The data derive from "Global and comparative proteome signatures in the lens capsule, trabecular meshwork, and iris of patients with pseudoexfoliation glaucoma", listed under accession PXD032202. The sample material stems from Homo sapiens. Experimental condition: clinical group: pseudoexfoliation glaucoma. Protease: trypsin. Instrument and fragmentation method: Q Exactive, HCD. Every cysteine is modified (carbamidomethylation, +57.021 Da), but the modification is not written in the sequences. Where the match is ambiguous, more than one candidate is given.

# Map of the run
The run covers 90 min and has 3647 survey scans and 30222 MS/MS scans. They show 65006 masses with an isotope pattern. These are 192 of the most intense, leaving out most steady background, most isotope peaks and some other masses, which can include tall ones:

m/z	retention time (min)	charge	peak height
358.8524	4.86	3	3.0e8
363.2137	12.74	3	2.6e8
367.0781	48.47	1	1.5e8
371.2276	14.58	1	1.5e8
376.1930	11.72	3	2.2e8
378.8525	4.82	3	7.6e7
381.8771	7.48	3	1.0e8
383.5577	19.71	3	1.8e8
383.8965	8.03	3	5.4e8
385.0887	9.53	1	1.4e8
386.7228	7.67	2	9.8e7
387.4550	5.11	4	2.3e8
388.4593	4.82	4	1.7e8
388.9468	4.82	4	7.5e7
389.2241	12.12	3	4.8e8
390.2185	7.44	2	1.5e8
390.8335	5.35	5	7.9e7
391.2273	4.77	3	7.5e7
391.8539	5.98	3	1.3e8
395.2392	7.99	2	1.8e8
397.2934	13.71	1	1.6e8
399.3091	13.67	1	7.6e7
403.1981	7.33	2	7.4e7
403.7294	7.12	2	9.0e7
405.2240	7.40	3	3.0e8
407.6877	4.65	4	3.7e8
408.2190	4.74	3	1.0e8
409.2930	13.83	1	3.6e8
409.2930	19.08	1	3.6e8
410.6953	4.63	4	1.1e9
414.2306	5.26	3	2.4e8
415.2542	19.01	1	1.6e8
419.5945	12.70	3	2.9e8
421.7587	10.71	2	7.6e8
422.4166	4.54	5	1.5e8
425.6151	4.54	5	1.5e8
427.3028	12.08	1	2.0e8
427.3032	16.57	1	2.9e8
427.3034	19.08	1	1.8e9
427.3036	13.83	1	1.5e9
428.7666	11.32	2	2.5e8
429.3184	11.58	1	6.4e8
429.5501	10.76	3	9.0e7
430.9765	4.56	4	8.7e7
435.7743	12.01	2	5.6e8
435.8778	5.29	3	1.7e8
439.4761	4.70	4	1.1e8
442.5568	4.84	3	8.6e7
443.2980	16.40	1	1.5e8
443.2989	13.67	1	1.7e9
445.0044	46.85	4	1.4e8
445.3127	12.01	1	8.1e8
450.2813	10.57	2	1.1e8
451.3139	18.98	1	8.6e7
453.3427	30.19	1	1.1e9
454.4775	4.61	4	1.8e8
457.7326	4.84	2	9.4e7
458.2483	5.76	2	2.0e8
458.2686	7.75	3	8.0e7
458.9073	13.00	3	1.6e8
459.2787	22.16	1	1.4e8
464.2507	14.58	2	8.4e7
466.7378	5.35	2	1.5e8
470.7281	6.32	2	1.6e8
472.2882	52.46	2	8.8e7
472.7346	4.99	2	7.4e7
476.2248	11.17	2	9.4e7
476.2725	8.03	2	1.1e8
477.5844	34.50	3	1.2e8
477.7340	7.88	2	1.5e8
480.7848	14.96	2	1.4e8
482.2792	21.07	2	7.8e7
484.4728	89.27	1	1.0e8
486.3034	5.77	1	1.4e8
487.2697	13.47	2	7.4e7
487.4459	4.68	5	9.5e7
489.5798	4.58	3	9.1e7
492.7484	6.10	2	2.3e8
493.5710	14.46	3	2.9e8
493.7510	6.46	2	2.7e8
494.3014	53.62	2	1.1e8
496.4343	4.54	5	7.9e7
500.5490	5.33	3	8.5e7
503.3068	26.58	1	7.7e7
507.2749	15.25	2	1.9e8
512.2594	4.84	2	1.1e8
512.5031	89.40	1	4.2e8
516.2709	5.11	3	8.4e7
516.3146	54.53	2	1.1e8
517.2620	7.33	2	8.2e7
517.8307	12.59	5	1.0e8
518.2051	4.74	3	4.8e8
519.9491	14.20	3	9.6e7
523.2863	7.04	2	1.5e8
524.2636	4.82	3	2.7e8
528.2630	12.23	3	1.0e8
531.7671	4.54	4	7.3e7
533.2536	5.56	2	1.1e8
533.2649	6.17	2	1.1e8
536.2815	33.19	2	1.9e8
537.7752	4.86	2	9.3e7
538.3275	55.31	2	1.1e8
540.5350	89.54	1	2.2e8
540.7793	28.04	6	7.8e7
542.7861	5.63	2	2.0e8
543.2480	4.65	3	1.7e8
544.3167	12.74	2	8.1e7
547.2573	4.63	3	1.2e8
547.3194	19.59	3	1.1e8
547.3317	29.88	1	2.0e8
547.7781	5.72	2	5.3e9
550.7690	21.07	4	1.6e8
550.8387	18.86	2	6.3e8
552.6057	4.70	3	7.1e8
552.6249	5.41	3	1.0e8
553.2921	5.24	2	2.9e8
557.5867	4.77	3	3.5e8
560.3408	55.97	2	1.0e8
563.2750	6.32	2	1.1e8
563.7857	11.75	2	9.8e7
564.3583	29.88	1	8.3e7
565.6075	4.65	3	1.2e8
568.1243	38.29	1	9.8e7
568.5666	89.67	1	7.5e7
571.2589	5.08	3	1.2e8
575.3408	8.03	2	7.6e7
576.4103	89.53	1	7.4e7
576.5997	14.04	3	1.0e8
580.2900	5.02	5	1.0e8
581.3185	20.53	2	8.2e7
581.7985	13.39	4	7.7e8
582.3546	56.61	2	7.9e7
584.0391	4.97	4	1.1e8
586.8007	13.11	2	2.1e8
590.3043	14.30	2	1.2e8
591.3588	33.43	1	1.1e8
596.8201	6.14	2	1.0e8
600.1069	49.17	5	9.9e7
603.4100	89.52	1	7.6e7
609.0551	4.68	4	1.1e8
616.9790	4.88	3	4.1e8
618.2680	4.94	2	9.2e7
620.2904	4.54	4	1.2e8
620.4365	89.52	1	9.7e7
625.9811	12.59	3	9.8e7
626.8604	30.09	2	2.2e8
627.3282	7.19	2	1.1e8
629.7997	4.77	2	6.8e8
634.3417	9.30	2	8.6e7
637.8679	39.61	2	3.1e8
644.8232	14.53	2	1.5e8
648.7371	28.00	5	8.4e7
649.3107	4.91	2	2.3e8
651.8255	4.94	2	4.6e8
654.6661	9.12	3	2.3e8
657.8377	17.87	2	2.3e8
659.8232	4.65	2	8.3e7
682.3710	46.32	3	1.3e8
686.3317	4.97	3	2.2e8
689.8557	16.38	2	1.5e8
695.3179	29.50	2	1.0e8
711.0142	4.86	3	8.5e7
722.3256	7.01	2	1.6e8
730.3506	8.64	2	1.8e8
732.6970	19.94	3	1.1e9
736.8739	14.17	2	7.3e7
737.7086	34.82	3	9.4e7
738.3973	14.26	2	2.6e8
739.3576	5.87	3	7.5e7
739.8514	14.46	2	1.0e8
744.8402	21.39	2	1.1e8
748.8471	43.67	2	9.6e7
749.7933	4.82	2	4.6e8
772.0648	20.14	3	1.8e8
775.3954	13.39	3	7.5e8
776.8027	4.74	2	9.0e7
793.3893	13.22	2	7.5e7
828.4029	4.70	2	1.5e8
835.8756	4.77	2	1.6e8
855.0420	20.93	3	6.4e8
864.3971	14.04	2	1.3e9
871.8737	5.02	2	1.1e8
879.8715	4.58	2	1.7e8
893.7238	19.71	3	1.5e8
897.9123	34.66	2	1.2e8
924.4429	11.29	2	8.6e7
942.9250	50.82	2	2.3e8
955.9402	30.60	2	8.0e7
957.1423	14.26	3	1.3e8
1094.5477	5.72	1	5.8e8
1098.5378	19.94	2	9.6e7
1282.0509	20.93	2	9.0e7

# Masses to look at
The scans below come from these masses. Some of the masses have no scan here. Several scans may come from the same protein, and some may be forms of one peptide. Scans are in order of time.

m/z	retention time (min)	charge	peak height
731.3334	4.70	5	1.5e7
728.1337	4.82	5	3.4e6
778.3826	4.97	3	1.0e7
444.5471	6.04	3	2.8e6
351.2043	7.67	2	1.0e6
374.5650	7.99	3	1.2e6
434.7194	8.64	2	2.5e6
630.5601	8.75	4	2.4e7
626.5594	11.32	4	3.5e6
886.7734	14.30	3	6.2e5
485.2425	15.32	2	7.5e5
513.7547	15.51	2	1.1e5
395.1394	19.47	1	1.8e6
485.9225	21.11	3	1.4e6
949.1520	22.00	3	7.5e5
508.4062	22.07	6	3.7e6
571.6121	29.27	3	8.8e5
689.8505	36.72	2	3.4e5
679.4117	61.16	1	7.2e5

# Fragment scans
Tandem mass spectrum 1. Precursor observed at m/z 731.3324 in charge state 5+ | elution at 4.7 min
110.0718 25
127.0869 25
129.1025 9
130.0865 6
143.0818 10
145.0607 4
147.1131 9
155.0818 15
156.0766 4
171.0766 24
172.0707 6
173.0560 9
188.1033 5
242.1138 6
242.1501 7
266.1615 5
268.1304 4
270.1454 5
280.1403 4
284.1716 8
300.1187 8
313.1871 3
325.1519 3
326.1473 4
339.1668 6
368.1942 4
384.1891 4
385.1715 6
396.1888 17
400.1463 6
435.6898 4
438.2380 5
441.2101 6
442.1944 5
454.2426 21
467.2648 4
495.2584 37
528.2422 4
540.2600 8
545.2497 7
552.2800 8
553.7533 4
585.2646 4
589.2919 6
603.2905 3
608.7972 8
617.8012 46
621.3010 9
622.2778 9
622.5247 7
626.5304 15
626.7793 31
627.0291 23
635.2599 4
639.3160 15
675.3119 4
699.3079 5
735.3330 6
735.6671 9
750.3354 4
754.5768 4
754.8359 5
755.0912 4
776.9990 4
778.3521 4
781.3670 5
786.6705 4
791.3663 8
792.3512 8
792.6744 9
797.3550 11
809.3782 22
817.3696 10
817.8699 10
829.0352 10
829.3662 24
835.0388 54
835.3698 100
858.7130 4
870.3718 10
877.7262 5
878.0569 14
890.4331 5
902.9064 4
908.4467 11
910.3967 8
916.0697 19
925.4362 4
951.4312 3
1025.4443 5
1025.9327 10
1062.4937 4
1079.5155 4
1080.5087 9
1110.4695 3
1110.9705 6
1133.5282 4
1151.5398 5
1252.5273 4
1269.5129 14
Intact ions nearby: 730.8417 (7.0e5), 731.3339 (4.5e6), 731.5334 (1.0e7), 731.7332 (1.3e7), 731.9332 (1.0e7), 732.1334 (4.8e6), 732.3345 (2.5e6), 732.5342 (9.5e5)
Annotation: 835.3698 (y25 3+ isotope) | 835.0388 (y25 3+) | 617.8012 (y12 2+) | 495.2584 (b6) | 110.0718 (immonium H) | 127.0869 (a2) | 171.0766 (internal P[Oxidation]G) | 809.3782 (b10) | 454.2426 (y4) | 396.1888 (b5) | 155.0818 (b2) | 639.3160 (b8) | 878.0569 (y27 3+ isotope) | 908.4467 (b11) | 797.3550 (y24 3+) | 817.8699 (y16 2+ isotope) | 143.0818 (internal P[Oxidation]G-CO) | 817.3696 (y16 2+) | 147.1131 (y1) | 735.6671 (y22 3+ isotope) | 129.1025 (y1-H2O) | 173.0560 (internal DG) | 1080.5087 (y10) | 621.3010 (b8-H2O) | 552.2800 (b7) | 300.1187 (internal P[Oxidation]GE) | 284.1716 (y2) | 608.7972 (y12-H2O 2+) | 791.3663 (b10-H2O) | 545.2497 (y16 3+) | 130.0865 (y1-NH3) | 735.3330 (y22 3+) | 242.1138 (internal QP[Oxidation]) | 339.1668 (internal PP[Oxidation]GA) | 589.2919 (y11 2+) | 400.1463 (internal DGNP[Oxidation]) | 172.0707 (internal NG) | 441.2101 (internal P[Oxidation]GVNG) | 877.7262 (y27 3+) | 266.1615 (y2-H2O) | 438.2380 (internal PP[Oxidation]GAV) | 270.1454 (internal P[Oxidation]GV) | 890.4331 (b11-H2O) | 145.0607 (internal GS) | 675.3119 (y13 2+) | 268.1304 (b3) | 384.1891 (internal P[Oxidation]GVN) | 1079.5155 (b13) | 778.3521 (y23 3+) | 1062.4937 (b13-NH3) | 467.2648 (a6) | 368.1942 (a5) | 902.9064 (y18 2+) | 1133.5282 (b14-NH3) | 858.7130 (y26 3+) | 325.1519 (b4)
Top candidate: GPP[Oxidation]GAVGSP[Oxidation]GVNGAP[Oxidation]GEAGRDGNP[Oxidation]GNDGPP[Oxidation]GRDGQP[Oxidation]GHK
Confidence: moderate, 65%
Other contenders: something unlisted, very low, 35%
Source protein: Collagen alpha-2(I) chain (COL1A2, P08123), if the peptide is right

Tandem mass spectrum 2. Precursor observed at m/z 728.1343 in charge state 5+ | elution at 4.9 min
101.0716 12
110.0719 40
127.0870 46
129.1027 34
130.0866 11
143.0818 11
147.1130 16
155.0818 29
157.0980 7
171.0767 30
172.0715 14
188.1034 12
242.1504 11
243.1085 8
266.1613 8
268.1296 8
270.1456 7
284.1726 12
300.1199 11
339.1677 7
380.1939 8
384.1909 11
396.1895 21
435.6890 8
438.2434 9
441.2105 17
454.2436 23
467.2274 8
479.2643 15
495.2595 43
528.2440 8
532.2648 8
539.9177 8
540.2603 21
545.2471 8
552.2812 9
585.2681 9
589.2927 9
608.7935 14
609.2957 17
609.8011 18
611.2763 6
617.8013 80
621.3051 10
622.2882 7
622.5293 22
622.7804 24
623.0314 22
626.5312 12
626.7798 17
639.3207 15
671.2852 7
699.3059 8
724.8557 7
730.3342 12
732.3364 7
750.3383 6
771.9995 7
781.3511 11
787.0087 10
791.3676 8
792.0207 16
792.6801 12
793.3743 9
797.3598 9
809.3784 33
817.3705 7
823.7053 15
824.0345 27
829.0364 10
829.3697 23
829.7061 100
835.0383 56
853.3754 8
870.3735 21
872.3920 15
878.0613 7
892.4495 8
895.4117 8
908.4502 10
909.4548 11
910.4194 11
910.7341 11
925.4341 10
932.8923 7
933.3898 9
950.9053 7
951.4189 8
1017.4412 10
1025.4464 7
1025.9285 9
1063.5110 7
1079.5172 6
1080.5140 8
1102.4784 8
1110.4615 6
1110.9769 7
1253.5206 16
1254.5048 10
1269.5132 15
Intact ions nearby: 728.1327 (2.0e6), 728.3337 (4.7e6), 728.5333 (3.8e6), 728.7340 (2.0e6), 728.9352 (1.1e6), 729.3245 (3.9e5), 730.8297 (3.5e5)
Annotation: 829.7061 (y25 3+) | 617.8013 (y12 2+) | 127.0870 (a2) | 495.2595 (b6) | 110.0719 (immonium H) | 129.1027 (y1-H2O) | 809.3784 (b10) | 171.0767 (internal P[Oxidation]G) | 155.0818 (b2) | 454.2436 (y4) | 396.1895 (b5) | 609.8011 (y12-NH3 2+ isotope) | 441.2105 (internal P[Oxidation]GVNG) | 609.2957 (y12-NH3 2+) | 147.1130 (y1) | 872.3920 (y27 3+) | 639.3207 (b8) | 608.7935 (y12-H2O 2+) | 172.0715 (internal NG) | 101.0716 (immonium Q) | 284.1726 (y2) | 143.0818 (internal P[Oxidation]G-CO) | 910.4194 (y28 3+) | 130.0866 (y1-NH3) | 384.1909 (internal P[Oxidation]GVN) | 909.4548 (b11 isotope) | 621.3051 (b8-H2O) | 908.4502 (b11) | 552.2812 (b7) | 589.2927 (y11 2+) | 797.3598 (y24 3+) | 791.3676 (b10-H2O) | 951.4189 (y19-H2O 2+) | 1080.5140 (y10) | 545.2471 (y16 3+) | 268.1296 (b3) | 266.1613 (y2-H2O) | 853.3754 (y26 3+) | 892.4495 (y8-H2O) | 1102.4784 (y22 2+) | 243.1085 (internal NGA) | 157.0980 (internal VG) | 1063.5110 (y10-NH3) | 339.1677 (internal PP[Oxidation]GA) | 270.1456 (internal P[Oxidation]GV) | 732.3364 (y14 2+) | 622.2882 (y6-NH3) | 817.3705 (y16 2+) | 1079.5172 (b13)
Top candidate: GPP[Oxidation]GAVGSP[Oxidation]GVNGAPGEAGRDGNP[Oxidation]GNDGPP[Oxidation]GRDGQP[Oxidation]GHK
Confidence: low, 60%
Other contenders: something unlisted, low, 40%
Source protein: Collagen alpha-2(I) chain (COL1A2, P08123), if the peptide is right

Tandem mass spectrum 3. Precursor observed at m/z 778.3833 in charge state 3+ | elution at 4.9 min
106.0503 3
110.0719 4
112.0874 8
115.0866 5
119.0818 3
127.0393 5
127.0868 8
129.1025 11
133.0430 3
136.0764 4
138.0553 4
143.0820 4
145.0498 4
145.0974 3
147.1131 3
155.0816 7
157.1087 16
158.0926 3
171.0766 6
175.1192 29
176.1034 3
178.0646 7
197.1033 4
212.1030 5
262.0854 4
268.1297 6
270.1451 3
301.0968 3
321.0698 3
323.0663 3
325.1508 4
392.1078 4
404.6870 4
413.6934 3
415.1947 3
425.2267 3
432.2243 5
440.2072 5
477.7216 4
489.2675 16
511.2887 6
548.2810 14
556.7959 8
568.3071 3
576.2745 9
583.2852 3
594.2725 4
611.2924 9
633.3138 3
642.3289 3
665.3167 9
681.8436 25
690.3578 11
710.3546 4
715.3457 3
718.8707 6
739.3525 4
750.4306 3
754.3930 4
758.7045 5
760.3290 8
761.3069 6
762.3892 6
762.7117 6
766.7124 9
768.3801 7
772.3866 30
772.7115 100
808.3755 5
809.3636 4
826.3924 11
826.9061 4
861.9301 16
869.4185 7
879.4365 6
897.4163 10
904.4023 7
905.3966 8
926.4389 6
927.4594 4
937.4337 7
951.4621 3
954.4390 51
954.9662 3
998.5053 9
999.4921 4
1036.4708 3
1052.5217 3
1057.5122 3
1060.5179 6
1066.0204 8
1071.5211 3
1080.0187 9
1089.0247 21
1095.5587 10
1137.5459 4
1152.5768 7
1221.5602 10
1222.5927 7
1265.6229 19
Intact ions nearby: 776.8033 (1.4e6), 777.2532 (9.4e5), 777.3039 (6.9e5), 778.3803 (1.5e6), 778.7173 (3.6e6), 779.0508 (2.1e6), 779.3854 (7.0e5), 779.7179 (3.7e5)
Annotation: 772.7115 (precursor-NH3 3+) | 954.4390 (b11) | 772.3866 (precursor-H2O 3+) | 175.1192 (y1) | 681.8436 (y14-NH3 2+) | 1089.0247 (y24 2+) | 1265.6229 (y13-NH3) | 157.1087 (y1-H2O) | 861.9301 (y19 2+) | 548.2810 (y11-NH3 2+) | 690.3578 (y14 2+) | 826.3924 (b9) | 897.4163 (b10) | 1095.5587 (y11-NH3) | 1221.5602 (b14) | 576.2745 (y6) | 611.2924 (b6) | 998.5053 (y10-NH3) | 1080.0187 (b24 2+) | 556.7959 (y11 2+) | 127.0868 (internal GP-CO) | 112.0874 (immonium R-NH3) | 1152.5768 (y12-NH3) | 155.0816 (internal GP) | 268.1297 (internal GPP[Oxidation]) | 926.4389 (y20 2+) | 879.4365 (b19 2+) | 1060.5179 (y23 2+) | 171.0766 (internal P[Oxidation]G) | 718.8707 (y15 2+) | 440.2072 (b10-H2O 2+) | 432.2243 (y4) | 212.1030 (internal PN) | 808.3755 (b9-H2O) | 999.4921 (b22-NH3 2+) | 404.6870 (b9-H2O 2+) | 710.3546 (y15-NH3 2+) | 739.3525 (b8) | 594.2725 (b6-NH3) | 143.0820 (internal P[Oxidation]G-CO) | 325.1508 (internal GPP[Oxidation]G) | 477.7216 (b11 2+) | 809.3636 (b9-NH3) | 754.3930 (y16 2+) | 197.1033 (b2-NH3) | 415.1947 (y4-NH3) | 954.9662 (y21 2+) | 413.6934 (b9 2+) | 715.3457 (y7-NH3) | 1071.5211 (b24-NH3 2+) | 633.3138 (y13-NH3 2+) | 425.2267 (b4) | 951.4621 (b21 2+) | 158.0926 (y1-NH3)
Top candidate: RGPNGEAGSAGPP[Oxidation]GPP[Oxidation]GLRGSP[Oxidation]GSR
Confidence: moderate, 75%
Other contenders: something unlisted, very low, 25%
Source protein: Collagen alpha-2(I) chain (COL1A2, P08123), if the peptide is right

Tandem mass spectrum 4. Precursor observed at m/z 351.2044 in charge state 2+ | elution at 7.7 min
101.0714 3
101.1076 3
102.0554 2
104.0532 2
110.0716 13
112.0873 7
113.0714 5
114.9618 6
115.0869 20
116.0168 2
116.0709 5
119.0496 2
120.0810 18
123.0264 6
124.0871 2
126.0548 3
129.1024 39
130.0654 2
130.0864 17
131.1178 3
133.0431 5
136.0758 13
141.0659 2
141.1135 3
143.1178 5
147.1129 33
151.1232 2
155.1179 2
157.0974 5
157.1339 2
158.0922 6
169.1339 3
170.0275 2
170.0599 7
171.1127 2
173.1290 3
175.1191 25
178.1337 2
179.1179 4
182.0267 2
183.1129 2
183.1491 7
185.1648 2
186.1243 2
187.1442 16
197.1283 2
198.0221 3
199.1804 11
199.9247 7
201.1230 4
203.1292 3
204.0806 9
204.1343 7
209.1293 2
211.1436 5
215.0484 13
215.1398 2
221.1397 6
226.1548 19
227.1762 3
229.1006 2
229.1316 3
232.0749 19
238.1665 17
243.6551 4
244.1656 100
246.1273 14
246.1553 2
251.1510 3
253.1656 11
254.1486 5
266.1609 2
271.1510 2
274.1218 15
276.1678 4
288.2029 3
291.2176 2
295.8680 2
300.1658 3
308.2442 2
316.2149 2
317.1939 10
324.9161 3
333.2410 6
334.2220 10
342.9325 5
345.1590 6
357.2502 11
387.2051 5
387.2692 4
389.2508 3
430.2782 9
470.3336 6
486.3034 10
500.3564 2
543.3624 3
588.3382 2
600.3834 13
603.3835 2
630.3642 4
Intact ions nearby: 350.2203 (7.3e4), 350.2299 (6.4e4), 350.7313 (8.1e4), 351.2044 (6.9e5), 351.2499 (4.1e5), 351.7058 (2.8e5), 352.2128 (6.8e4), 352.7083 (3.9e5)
Annotation: no ion series assigned
Top candidate: none found

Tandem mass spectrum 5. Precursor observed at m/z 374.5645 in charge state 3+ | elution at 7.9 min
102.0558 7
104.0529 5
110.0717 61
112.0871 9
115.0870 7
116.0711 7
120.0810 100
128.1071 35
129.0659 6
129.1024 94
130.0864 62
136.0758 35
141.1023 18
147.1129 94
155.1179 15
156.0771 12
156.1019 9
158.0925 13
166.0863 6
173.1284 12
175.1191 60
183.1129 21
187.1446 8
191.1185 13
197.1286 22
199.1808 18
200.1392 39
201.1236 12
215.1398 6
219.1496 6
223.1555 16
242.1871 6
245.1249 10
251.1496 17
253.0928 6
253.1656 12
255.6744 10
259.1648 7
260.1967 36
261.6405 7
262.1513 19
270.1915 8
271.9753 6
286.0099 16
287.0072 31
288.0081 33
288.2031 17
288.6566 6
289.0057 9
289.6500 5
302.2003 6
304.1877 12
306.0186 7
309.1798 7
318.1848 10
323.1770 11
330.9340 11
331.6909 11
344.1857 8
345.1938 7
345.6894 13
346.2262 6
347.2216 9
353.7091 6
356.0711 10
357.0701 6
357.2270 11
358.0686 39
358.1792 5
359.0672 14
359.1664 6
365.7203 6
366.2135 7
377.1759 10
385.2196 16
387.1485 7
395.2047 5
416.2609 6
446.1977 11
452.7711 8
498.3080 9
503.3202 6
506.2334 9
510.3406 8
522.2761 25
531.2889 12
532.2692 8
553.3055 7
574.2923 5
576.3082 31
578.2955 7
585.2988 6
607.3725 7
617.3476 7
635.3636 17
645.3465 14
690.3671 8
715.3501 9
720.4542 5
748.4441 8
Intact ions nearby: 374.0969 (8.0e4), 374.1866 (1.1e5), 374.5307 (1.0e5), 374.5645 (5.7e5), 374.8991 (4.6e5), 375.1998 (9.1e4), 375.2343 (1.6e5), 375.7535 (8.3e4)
Annotation: 147.1129 (y1) | 129.1024 (y1-H2O) | 130.0864 (y1-NH3) | 110.0717 (immonium H) | 260.1967 (y2) | 201.1236 (a2) | 255.6744 (y4 2+) | 112.0871 (immonium R-NH3) | 498.3080 (b4) | 187.1446 (y3 2+) | 510.3406 (y4) | 242.1871 (y2-H2O)
Top candidate: N[Deamidated]LLRNHIIK
Confidence: low, 50%
Other contenders: NLLRN[Deamidated]HIIK, low, 45%
The doubt is over which residue is modified.
Source protein: Transforming growth factor-beta-induced protein ig-h3 (TGFBI, Q15582)

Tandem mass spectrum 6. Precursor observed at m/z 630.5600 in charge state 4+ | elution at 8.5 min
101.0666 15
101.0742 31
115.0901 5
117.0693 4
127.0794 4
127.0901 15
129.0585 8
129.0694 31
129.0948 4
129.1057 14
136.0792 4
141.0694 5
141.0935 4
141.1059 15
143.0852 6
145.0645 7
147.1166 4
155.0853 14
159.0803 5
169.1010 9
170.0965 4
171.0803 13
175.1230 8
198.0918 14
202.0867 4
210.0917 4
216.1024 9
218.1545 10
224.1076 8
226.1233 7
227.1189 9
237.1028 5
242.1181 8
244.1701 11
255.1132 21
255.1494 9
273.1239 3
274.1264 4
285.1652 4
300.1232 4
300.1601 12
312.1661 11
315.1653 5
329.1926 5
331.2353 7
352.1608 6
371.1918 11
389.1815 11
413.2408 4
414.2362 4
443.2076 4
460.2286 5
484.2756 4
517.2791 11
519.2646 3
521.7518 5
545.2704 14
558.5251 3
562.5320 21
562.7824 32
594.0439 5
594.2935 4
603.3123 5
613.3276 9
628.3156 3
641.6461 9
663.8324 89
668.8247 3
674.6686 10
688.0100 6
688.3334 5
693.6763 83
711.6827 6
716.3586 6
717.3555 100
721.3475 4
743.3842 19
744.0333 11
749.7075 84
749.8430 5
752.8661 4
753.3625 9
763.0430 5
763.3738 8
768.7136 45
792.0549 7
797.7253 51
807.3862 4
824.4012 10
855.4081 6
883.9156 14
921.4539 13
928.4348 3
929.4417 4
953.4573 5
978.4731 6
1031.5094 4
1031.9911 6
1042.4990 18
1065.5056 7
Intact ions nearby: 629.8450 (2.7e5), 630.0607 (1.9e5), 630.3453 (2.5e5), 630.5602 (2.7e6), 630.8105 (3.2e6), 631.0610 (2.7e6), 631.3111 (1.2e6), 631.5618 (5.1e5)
Annotation: 717.3555 (y22 3+) | 663.8324 (y13 2+) | 749.7075 (y23 3+) | 693.6763 (y21 3+) | 797.7253 (y25 3+) | 768.7136 (y24 3+) | 743.3842 (y7) | 1042.4990 (y10) | 883.9156 (y18 2+) | 312.1661 (y3-NH3) | 824.4012 (b19 2+) | 674.6686 (y20 3+) | 641.6461 (y19 3+) | 352.1608 (b5-H2O) | 855.4081 (y17 2+) | 329.1926 (y3) | 460.2286 (y4) | 521.7518 (y10 2+) | 953.4573 (y19-NH3 2+) | 285.1652 (internal AGR) | 721.3475 (y14 2+) | 929.4417 (y9) | 443.2076 (y4-NH3) | 628.3156 (y12 2+)
Top candidate: GASGPAGVRGPNGDAGRP[Oxidation]GEP[Oxidation]GLMGPR
Confidence: moderate, 75%
Other contenders: something unlisted, very low, 25%
Source protein: Collagen alpha-2(I) chain (COL1A2, P08123), if the peptide is right

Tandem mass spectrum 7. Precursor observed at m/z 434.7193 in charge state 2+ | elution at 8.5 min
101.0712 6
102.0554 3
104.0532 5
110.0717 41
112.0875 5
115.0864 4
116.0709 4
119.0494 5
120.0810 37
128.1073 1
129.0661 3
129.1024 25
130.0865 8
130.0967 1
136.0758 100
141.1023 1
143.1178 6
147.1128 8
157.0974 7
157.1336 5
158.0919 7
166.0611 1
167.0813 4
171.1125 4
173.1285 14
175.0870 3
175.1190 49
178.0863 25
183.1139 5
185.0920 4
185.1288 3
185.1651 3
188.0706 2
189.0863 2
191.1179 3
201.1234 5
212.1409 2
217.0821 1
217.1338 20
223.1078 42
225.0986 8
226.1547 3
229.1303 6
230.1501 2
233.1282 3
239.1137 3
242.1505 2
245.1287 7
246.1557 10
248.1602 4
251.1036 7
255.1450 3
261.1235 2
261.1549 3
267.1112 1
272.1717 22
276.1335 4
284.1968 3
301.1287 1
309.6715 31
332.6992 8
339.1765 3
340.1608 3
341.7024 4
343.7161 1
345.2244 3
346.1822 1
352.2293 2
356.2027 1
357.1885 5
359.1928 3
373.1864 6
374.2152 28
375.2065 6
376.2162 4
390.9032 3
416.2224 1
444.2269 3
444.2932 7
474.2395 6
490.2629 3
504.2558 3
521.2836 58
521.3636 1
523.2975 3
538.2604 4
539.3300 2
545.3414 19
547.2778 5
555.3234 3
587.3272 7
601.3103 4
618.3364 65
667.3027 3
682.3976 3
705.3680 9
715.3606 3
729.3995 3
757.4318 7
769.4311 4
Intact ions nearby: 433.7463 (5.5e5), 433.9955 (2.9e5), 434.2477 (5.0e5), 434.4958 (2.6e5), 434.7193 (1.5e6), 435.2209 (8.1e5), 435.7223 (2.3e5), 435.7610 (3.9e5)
Annotation: 136.0758 (immonium Y) | 618.3364 (y5) | 521.2836 (y4) | 175.1190 (y1) | 223.1078 (a2) | 120.0810 (immonium F) | 309.6715 (y5 2+) | 374.2152 (y3) | 217.1338 (internal PF-CO) | 246.1557 (y2) | 705.3680 (y6) | 251.1036 (b2) | 245.1287 (internal PF) | 157.0974 (internal SP-CO) | 158.0919 (y1-NH3) | 373.1864 (internal PFQ) | 101.0712 (immonium Q) | 229.1303 (y2-NH3) | 357.1885 (y3-NH3) | 112.0875 (immonium R-NH3) | 601.3103 (y5-NH3) | 185.0920 (internal SP) | 276.1335 (internal FQ) | 167.0813 (internal SP-H2O) | 504.2558 (y4-NH3) | 444.2269 (internal PFQA) | 356.2027 (y3-H2O)
Top candidate: YSPFQAR
Confidence: very high, 99%
Source protein: ADAMTS-like protein 5 (ADAMTSL5, Q6ZMM2)

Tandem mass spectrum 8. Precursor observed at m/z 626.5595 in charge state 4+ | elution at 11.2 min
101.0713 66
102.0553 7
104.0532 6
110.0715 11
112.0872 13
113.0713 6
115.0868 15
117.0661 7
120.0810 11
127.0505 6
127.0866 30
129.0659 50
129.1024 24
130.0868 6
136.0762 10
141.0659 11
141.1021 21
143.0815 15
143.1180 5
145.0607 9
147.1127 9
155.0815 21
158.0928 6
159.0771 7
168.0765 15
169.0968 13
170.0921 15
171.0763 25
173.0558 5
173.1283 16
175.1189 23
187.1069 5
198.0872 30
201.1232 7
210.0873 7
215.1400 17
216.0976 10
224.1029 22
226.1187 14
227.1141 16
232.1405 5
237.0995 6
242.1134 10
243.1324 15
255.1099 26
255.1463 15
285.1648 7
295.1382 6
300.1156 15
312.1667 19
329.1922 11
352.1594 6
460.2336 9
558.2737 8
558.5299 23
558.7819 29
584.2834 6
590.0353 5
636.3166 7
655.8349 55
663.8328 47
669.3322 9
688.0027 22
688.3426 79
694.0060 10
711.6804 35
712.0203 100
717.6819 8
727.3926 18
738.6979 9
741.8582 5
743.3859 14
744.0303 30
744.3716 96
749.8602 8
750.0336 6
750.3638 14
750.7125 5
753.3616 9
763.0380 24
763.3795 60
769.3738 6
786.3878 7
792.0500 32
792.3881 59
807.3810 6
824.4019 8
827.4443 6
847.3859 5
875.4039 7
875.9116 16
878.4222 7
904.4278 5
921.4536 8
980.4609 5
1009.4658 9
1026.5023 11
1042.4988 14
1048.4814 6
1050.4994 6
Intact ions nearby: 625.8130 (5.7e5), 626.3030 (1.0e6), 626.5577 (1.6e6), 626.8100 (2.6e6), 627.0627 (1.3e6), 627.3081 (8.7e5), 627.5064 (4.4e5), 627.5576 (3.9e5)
Annotation: 712.0203 (y22 3+) | 744.3716 (y23 3+) | 688.3426 (y21 3+) | 101.0713 (a2) | 763.3795 (y24 3+) | 792.3881 (y25 3+) | 655.8349 (y13 2+) | 129.0659 (b2) | 198.0872 (b3-H2O) | 127.0866 (internal GP-CO) | 255.1099 (b4-H2O) | 171.0763 (internal P[Oxidation]G) | 175.1189 (y1) | 224.1029 (internal SGP-H2O) | 141.1021 (internal PA-CO) | 155.0815 (internal GP) | 312.1667 (y3-NH3) | 727.3926 (y7) | 875.9116 (y18 2+) | 255.1463 (y2-NH3) | 143.0815 (internal P[Oxidation]G-CO) | 226.1187 (internal GPA) | 169.0968 (internal PA) | 112.0872 (immonium R-NH3) | 329.1922 (y3) | 141.0659 (internal AS-H2O) | 1026.5023 (y10) | 242.1134 (internal SGP) | 216.0976 (b3) | 145.0607 (internal SG) | 1009.4658 (y10-NH3) | 669.3322 (y20 3+) | 460.2336 (y4) | 824.4019 (b19 2+) | 117.0661 (internal SG-CO) | 102.0553 (immonium E) | 285.1648 (internal AGR) | 636.3166 (y19 3+) | 159.0771 (internal AS) | 158.0928 (y1-NH3) | 104.0532 (immonium M) | 352.1594 (b5-H2O) | 584.2834 (y18 3+) | 127.0505 (internal SG-H2O) | 741.8582 (y15 2+) | 173.0558 (internal GD)
Top candidate: GASGPAGVRGPNGDAGRP[Oxidation]GEPGLMGPR
Confidence: low, 60%
Other contenders: GASGPAGVRGPNGDAGRPGEP[Oxidation]GLMGPR, very low, 10%; something unlisted, very low, 30%
The doubt is over which residue is modified.
Source protein: Collagen alpha-2(I) chain (COL1A2, P08123), if the peptide is right

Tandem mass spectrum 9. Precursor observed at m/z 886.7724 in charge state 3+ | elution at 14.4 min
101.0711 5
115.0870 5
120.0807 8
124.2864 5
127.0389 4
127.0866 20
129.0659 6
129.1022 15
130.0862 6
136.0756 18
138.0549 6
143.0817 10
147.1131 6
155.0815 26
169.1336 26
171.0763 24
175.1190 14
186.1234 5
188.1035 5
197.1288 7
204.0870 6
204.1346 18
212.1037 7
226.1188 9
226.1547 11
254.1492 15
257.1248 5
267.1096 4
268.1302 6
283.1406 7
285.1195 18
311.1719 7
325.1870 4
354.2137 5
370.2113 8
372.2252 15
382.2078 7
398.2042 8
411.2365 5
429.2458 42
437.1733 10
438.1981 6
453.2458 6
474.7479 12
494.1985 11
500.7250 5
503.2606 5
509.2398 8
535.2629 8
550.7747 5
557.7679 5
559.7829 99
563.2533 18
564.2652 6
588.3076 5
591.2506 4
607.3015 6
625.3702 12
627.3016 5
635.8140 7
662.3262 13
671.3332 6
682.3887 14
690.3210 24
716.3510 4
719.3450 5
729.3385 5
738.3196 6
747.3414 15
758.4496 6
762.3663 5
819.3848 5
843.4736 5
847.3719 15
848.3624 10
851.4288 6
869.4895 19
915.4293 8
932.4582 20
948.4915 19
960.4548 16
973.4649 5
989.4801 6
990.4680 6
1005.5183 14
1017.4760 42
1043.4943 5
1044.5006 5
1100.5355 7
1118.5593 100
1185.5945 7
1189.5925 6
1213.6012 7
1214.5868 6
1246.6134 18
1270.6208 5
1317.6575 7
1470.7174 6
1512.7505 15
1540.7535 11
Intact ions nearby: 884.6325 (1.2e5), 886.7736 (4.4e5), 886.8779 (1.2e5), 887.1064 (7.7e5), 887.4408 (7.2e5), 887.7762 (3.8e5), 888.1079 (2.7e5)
Annotation: no ion series assigned
Top candidate: unassigned

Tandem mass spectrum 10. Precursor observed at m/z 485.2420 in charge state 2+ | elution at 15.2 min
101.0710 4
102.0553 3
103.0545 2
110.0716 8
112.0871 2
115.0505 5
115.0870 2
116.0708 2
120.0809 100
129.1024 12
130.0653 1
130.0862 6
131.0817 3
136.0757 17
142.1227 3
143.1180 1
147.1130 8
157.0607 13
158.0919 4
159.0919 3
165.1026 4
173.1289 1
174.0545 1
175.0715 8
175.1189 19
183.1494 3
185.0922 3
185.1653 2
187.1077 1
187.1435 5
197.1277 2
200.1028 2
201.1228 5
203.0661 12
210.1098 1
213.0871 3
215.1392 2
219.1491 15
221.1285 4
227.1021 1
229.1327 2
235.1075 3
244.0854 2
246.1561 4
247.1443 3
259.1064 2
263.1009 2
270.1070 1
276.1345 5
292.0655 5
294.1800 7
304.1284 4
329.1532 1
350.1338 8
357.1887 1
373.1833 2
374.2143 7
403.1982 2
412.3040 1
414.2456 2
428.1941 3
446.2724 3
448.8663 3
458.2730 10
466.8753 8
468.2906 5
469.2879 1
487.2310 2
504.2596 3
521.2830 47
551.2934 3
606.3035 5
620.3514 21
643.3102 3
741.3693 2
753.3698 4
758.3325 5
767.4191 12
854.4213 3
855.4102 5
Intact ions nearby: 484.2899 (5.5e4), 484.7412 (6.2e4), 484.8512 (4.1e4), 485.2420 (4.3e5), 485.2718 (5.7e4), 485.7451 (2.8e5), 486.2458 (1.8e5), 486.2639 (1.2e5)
Annotation: 120.0809 (immonium F) | 521.2830 (y4) | 620.3514 (y5) | 175.1189 (y1) | 219.1491 (internal FV-CO) | 203.0661 (b2) | 767.4191 (y6) | 350.1338 (b3) | 175.0715 (a2) | 374.2143 (y3) | 276.1345 (internal FQ) | 246.1561 (y2) | 158.0919 (y1-NH3) | 101.0710 (immonium Q) | 235.1075 (internal DF-CO) | 247.1443 (internal FV) | 504.2596 (y4-NH3) | 112.0871 (immonium R-NH3) | 200.1028 (internal QA) | 263.1009 (internal DF) | 357.1887 (y3-NH3)
Top candidate: SDFVFQAR
Confidence: very high, 99%
Source protein: ADAMTS-like protein 5 (ADAMTSL5, Q6ZMM2)

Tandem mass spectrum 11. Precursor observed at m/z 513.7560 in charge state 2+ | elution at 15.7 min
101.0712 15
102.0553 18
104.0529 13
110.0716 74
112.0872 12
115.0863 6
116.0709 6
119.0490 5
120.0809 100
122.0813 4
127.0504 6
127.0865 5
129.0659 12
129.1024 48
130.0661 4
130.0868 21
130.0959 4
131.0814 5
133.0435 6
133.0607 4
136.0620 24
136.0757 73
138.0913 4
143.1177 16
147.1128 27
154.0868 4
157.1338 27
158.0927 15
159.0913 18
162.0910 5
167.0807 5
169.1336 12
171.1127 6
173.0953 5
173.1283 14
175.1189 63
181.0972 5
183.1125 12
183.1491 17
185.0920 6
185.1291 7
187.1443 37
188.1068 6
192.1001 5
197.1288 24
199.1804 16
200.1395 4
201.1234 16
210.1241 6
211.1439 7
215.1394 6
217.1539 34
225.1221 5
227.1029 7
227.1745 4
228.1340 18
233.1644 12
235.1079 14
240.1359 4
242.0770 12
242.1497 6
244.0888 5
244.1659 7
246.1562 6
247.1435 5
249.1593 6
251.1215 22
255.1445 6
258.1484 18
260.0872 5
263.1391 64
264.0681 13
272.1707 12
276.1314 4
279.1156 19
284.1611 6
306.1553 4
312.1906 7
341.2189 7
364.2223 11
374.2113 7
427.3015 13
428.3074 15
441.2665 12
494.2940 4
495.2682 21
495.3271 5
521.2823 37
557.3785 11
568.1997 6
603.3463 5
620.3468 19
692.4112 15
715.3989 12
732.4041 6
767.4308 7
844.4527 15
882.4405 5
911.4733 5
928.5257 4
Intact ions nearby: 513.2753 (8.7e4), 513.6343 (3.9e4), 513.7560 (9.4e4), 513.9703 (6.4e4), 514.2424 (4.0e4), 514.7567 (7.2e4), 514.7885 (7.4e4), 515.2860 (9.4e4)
Relative to scan 10, the neutral mass is about 57.03 Da heavier. The peaks in common include that scan's y1, y2, y3, y4, y5 and y6. Shifted by that mass: scan 10's b2 to 260.0872 (b3 here).
Annotation: 120.0809 (immonium F) | 175.1189 (y1) | 521.2823 (y4) | 620.3468 (y5) | 101.0712 (immonium Q) | 158.0927 (y1-NH3) | 112.0872 (immonium R-NH3) | 242.0770 (b3-H2O) | 374.2113 (y3) | 767.4308 (y6) | 246.1562 (y2) | 127.0504 (b2-H2O) | 260.0872 (b3) | 882.4405 (y7)
Top candidate: GSDFVFQAR
Confidence: very high, 99%
Source protein: ADAMTS-like protein 5 (ADAMTSL5, Q6ZMM2)

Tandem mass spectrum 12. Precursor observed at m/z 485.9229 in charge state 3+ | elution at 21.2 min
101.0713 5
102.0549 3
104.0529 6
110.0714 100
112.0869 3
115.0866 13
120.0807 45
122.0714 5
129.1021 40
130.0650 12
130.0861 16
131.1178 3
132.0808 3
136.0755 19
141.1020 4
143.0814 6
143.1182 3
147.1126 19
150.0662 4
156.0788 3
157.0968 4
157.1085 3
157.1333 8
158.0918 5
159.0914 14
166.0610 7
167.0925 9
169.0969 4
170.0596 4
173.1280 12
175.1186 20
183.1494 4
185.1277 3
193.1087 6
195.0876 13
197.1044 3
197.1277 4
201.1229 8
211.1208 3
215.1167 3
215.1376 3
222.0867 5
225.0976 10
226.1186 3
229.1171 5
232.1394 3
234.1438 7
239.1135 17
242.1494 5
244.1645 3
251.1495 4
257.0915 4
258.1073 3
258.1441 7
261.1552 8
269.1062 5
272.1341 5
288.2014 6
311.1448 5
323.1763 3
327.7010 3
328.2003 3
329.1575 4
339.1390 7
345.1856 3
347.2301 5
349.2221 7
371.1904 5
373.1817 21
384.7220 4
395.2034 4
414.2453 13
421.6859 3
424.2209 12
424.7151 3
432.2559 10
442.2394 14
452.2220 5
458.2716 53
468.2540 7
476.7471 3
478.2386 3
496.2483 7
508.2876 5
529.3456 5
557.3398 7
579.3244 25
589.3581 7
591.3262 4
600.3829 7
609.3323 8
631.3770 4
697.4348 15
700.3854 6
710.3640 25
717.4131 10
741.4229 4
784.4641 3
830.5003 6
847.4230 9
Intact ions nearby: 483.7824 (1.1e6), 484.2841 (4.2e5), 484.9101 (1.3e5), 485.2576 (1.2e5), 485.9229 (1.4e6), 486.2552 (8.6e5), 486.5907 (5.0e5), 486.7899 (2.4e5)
Annotation: 110.0714 (immonium H) | 120.0807 (immonium F) | 710.3640 (y6) | 579.3244 (y5) | 175.1186 (y1) | 239.1135 (b2) | 414.2453 (y4-H2O) | 432.2559 (y4) | 847.4230 (y7) | 609.3323 (b6) | 496.2483 (b5) | 258.1441 (internal SGL) | 468.2540 (a5) | 104.0529 (immonium M) | 158.0918 (y1-NH3) | 591.3262 (b6-H2O) | 395.2034 (internal HSGL) | 232.1394 (y2) | 112.0869 (immonium R-NH3) | 328.2003 (y3-NH3) | 211.1208 (a2) | 215.1167 (y2-NH3) | 478.2386 (b5-H2O) | 157.1085 (y1-H2O)
Top candidate: THSGLIHMFSIGR
Confidence: very high, 99%
Source protein: Carboxypeptidase A6 (CPA6, Q8N4T0)
Another precursor seems to contribute: AALQELLSK (2+, m/z 486.79): 143.0814 (b2) | 147.1126 (y1) | 234.1438 (y2) | 347.2301 (y3) | 589.3581 (y5) | 717.4131 (y6) | 830.5003 (y7)

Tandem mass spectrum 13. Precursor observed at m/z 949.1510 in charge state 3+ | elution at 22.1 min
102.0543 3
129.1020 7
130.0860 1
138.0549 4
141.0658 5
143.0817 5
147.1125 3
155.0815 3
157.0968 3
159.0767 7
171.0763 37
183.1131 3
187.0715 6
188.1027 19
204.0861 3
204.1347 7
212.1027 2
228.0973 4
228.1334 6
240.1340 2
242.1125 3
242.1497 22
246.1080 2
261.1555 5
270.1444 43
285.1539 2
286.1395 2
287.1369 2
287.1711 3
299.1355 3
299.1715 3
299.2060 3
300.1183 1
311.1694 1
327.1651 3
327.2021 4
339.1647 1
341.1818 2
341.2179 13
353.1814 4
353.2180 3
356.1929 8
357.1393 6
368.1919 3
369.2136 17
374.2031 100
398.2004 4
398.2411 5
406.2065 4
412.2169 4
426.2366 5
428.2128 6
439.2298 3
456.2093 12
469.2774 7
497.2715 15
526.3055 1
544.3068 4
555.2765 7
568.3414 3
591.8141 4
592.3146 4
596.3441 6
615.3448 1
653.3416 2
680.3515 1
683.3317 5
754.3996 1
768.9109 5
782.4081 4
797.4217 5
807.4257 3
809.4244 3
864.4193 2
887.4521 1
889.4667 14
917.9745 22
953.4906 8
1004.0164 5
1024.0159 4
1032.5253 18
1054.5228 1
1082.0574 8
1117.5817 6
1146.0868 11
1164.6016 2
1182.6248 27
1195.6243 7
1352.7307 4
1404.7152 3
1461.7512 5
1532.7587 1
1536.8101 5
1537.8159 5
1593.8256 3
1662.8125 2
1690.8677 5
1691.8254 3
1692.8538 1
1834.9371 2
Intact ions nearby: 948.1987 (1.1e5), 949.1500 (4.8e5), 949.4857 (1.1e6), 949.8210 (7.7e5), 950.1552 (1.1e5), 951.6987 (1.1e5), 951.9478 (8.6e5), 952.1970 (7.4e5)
Annotation: 374.2031 (y4) | 270.1444 (internal P[Oxidation]GV) | 171.0763 (internal P[Oxidation]G) | 1182.6248 (y13) | 917.9745 (y21 2+) | 242.1497 (internal AGI) | 1032.5253 (y24 2+) | 369.2136 (internal P[Oxidation]GVV) | 497.2715 (internal P[Oxidation]GVVGA) | 889.4667 (y20 2+) | 456.2093 (b5) | 1146.0868 (y27 2+) | 953.4906 (y22 2+) | 1082.0574 (y25 2+) | 356.1929 (y4-H2O) | 129.1020 (y1-H2O) | 555.2765 (b6) | 204.1347 (y2) | 159.0767 (a2) | 1195.6243 (y28 2+) | 187.0715 (b2) | 357.1393 (b4) | 228.1334 (internal VGA) | 1117.5817 (y26 2+) | 428.2128 (a5) | 797.4217 (y18 2+) | 426.2366 (internal P[Oxidation]GVVG) | 683.3317 (b8) | 1537.8159 (y17 isotope) | 143.0817 (internal AA) | 768.9109 (y17 2+) | 1004.0164 (y23 2+) | 261.1555 (y3) | 1536.8101 (y17) | 544.3068 (y6) | 782.4081 (b9) | 592.3146 (y13 2+ isotope) | 1352.7307 (y15) | 228.0973 (internal P[Oxidation]GG) | 1024.0159 (y24-NH3 2+) | 327.2021 (internal VVGA) | 591.8141 (y13 2+) | 1593.8256 (y18) | 157.0968 (internal GV) | 327.1651 (internal TAGP) | 155.0815 (internal GP) | 147.1125 (y1) | 242.1125 (internal GPS) | 299.1355 (internal GPSG) | 102.0543 (immonium E) | 285.1539 (internal GAVG) | 1164.6016 (y13-H2O) | 341.1818 (internal GIP[Oxidation]G) | 1834.9371 (y21) | 287.1369 (internal GTAG) | 615.3448 (y7) | 130.0860 (y1-NH3) | 339.1647 (internal PSGP) | 300.1183 (b3)
Top candidate: GEP[Oxidation]GVVGAVGTAGPSGPSGLPGERGAAGIP[Oxidation]GGK
Confidence: high, 90%
Source protein: Collagen alpha-2(I) chain (COL1A2, P08123)

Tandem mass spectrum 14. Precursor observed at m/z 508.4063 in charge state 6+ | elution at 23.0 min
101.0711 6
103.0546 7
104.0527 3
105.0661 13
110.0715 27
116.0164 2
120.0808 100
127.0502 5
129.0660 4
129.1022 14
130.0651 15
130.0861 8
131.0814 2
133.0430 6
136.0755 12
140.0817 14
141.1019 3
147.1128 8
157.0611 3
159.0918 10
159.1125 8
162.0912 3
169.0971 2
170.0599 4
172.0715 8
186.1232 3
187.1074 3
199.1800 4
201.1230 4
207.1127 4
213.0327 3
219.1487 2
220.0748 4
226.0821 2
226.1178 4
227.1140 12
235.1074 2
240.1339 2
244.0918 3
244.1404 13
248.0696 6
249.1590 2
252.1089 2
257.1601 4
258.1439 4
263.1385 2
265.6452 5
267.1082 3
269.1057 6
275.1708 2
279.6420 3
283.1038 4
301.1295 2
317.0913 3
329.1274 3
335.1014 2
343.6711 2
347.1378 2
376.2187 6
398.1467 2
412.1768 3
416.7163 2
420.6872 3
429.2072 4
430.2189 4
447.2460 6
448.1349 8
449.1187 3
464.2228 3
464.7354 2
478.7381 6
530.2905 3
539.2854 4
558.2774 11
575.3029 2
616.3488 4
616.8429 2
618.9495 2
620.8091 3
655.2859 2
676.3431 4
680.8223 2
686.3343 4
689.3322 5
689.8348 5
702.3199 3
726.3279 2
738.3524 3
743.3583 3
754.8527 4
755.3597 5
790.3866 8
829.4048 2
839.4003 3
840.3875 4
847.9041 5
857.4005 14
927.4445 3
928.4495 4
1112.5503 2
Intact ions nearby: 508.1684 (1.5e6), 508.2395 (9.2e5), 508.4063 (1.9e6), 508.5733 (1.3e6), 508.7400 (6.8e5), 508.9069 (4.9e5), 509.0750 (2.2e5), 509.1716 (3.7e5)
Annotation: 120.0808 (immonium F) | 110.0715 (immonium H) | 129.1022 (y1-H2O) | 857.4005 (b7) | 244.1404 (b2) | 227.1140 (b2-NH3) | 136.0755 (immonium Y) | 558.2774 (b4) | 159.0918 (immonium W) | 159.1125 (internal SV-CO) | 172.0715 (internal GN) | 130.0861 (y1-NH3) | 790.3866 (y6) | 147.1128 (y1) | 101.0711 (immonium Q) | 248.0696 (internal SC) | 269.1057 (internal MH) | 376.2187 (y3) | 133.0430 (immonium C(cam)) | 478.7381 (b8 2+) | 689.8348 (y11 2+ isotope) | 689.3322 (y11 2+) | 755.3597 (y12 2+ isotope) | 847.9041 (y14 2+) | 207.1127 (internal FS-CO) | 220.0748 (internal SC-CO) | 258.1439 (y2-NH3) | 430.2189 (b3) | 686.3343 (b5) | 257.1601 (y2-H2O) | 754.8527 (y12 2+) | 676.3431 (y5) | 928.4495 (y7 isotope) | 539.2854 (y4) | 429.2072 (b7 2+) | 226.1178 (y5 3+) | 743.3583 (b6) | 927.4445 (y7) | 267.1082 (internal HE) | 420.6872 (b7-NH3 2+) | 187.1074 (internal SV) | 317.0913 (internal SCS-H2O) | 279.6420 (b4 2+) | 620.8091 (y10 2+) | 464.2228 (y7 2+) | 104.0527 (immonium M) | 839.4003 (b7-H2O) | 329.1274 (internal CSV-H2O) | 169.0971 (internal SV-H2O) | 618.9495 (y15 3+) | 252.1089 (internal HN) | 301.1295 (internal HY) | 829.4048 (a7) | 680.8223 (y11-NH3 2+) | 335.1014 (internal SCS) | 343.6711 (b5 2+) | 398.1467 (internal MHE) | 275.1708 (y2) | 726.3279 (b6-NH3) | 347.1378 (internal CSV) | 235.1074 (internal FS)
Top candidate: SRWQQGNVFSCSVMHEALHNHYTQK with an M+1 precursor
Confidence: high, 90%
Source protein: Immunoglobulin gamma-1 heavy chain (P0DOX5) (or a close relative)

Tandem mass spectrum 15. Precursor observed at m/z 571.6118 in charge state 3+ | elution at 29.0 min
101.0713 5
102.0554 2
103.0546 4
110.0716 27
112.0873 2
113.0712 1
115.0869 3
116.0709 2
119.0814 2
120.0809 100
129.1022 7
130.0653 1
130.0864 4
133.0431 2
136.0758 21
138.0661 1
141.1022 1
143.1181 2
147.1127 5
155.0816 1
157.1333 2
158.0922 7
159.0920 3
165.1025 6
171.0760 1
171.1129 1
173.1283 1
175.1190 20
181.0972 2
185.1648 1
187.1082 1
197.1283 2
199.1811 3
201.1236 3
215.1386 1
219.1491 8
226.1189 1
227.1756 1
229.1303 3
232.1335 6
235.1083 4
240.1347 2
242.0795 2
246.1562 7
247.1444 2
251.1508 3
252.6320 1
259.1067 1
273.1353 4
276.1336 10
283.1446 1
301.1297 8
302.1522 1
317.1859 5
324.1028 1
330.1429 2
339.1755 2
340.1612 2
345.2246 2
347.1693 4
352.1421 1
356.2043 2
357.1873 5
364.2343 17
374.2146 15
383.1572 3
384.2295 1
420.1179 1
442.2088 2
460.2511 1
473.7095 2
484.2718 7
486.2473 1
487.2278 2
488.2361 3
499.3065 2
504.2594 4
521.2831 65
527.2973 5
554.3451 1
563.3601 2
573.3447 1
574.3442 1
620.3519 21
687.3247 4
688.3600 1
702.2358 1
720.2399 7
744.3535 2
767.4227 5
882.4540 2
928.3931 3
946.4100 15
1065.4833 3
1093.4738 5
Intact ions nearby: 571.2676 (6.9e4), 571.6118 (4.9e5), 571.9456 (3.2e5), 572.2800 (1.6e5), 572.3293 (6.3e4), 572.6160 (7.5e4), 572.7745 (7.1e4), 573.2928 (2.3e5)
Compared with scan 11, this peptide measures about 686.32 Da heavier. Recurring here: scan 11's y1, y2, y3, y4, y5, y6 and y7. Shifted by that mass: that scan's b3 to 946.4100 (b8 here).
Annotation: 120.0809 (immonium F) | 521.2831 (y4) | 110.0716 (immonium H) | 136.0758 (immonium Y) | 620.3519 (y5) | 175.1190 (y1) | 364.2343 (b3) | 946.4100 (b8) | 374.2146 (y3) | 276.1336 (internal FQ) | 219.1491 (internal FV-CO) | 301.1297 (internal HY) | 246.1562 (y2) | 158.0922 (y1-NH3) | 527.2973 (b4) | 767.4227 (y6) | 357.1873 (y3-NH3) | 101.0713 (immonium Q) | 1093.4738 (b9) | 504.2594 (y4-NH3) | 273.1353 (internal HY-CO) | 347.1693 (internal FQA) | 687.3247 (b5) | 199.1811 (a2) | 1065.4833 (a9) | 251.1508 (internal LH) | 229.1303 (y2-NH3) | 928.3931 (b8-H2O) | 247.1444 (internal FV) | 133.0431 (immonium C(cam)) | 112.0873 (immonium R-NH3) | 473.7095 (b8 2+) | 499.3065 (a4) | 356.2043 (y3-H2O) | 744.3535 (b6) | 882.4540 (y7) | 252.6320 (y4-NH3 2+) | 227.1756 (b2) | 420.1179 (internal CGSD) | 324.1028 (internal YC)
Top candidate: LLHYCGSDFVFQAR
Confidence: very high, 99%
Source protein: ADAMTS-like protein 5 (ADAMTSL5, Q6ZMM2)

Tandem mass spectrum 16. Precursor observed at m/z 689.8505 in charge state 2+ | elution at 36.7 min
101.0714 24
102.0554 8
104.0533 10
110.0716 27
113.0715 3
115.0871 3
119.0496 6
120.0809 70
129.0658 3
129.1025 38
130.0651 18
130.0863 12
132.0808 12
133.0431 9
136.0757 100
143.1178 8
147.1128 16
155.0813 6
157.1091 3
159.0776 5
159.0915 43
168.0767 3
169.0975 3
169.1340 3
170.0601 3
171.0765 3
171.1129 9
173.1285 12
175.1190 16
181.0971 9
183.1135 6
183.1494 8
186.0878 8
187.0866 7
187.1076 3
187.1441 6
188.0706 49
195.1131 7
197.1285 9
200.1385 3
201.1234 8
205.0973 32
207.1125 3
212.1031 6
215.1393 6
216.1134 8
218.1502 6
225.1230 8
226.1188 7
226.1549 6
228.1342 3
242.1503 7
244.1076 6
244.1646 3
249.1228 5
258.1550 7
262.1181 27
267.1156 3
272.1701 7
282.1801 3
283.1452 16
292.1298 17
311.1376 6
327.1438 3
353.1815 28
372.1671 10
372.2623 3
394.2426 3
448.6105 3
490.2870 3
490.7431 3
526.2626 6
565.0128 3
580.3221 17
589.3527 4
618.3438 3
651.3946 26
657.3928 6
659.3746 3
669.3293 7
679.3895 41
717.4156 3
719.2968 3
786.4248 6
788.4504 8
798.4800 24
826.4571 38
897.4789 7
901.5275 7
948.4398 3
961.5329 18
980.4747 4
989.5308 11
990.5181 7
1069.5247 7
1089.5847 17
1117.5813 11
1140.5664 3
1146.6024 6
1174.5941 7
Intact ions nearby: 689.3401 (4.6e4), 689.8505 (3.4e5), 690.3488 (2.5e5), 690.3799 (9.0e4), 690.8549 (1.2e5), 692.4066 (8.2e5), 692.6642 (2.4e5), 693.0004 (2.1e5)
Annotation: no ion series assigned
Top candidate: unidentified

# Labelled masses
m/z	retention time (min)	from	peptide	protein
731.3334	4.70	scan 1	GPP[Oxidation]GAVGSP[Oxidation]GVNGAP[Oxidation]GEAGRDGNP[Oxidation]GNDGPP[Oxidation]GRDGQP[Oxidation]GHK (uncertain)	COL1A2, if the peptide is right
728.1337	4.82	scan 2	GPP[Oxidation]GAVGSP[Oxidation]GVNGAPGEAGRDGNP[Oxidation]GNDGPP[Oxidation]GRDGQP[Oxidation]GHK (uncertain)	COL1A2, if the peptide is right
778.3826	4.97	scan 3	RGPNGEAGSAGPP[Oxidation]GPP[Oxidation]GLRGSP[Oxidation]GSR (uncertain)	COL1A2, if the peptide is right
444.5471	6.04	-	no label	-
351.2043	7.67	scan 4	no label	-
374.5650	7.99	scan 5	N[Deamidated]LLRNHIIK (site uncertain)	TGFBI
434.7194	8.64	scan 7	YSPFQAR	ADAMTSL5
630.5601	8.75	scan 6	GASGPAGVRGPNGDAGRP[Oxidation]GEP[Oxidation]GLMGPR (uncertain)	COL1A2, if the peptide is right
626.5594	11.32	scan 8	GASGPAGVRGPNGDAGRP[Oxidation]GEPGLMGPR (uncertain)	COL1A2, if the peptide is right
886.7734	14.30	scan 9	no label	-
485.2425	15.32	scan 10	SDFVFQAR	ADAMTSL5
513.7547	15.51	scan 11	GSDFVFQAR	ADAMTSL5
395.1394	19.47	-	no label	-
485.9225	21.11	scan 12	THSGLIHMFSIGR	CPA6
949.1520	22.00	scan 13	GEP[Oxidation]GVVGAVGTAGPSGPSGLPGERGAAGIP[Oxidation]GGK	COL1A2
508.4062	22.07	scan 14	SRWQQGNVFSCSVMHEALHNHYTQK with an M+1 precursor	Immunoglobulin gamma-1 heavy chain (P0DOX5) (or a close relative)
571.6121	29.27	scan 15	LLHYCGSDFVFQAR	ADAMTSL5
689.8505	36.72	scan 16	no label	-
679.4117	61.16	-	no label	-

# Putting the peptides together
- Scans 7, 10, 11 and 15: 4 peptides of ADAMTS-like protein 5 (ADAMTSL5, Q6ZMM2). These scans cover residues 315-321 and 373-386 of its 481 residues.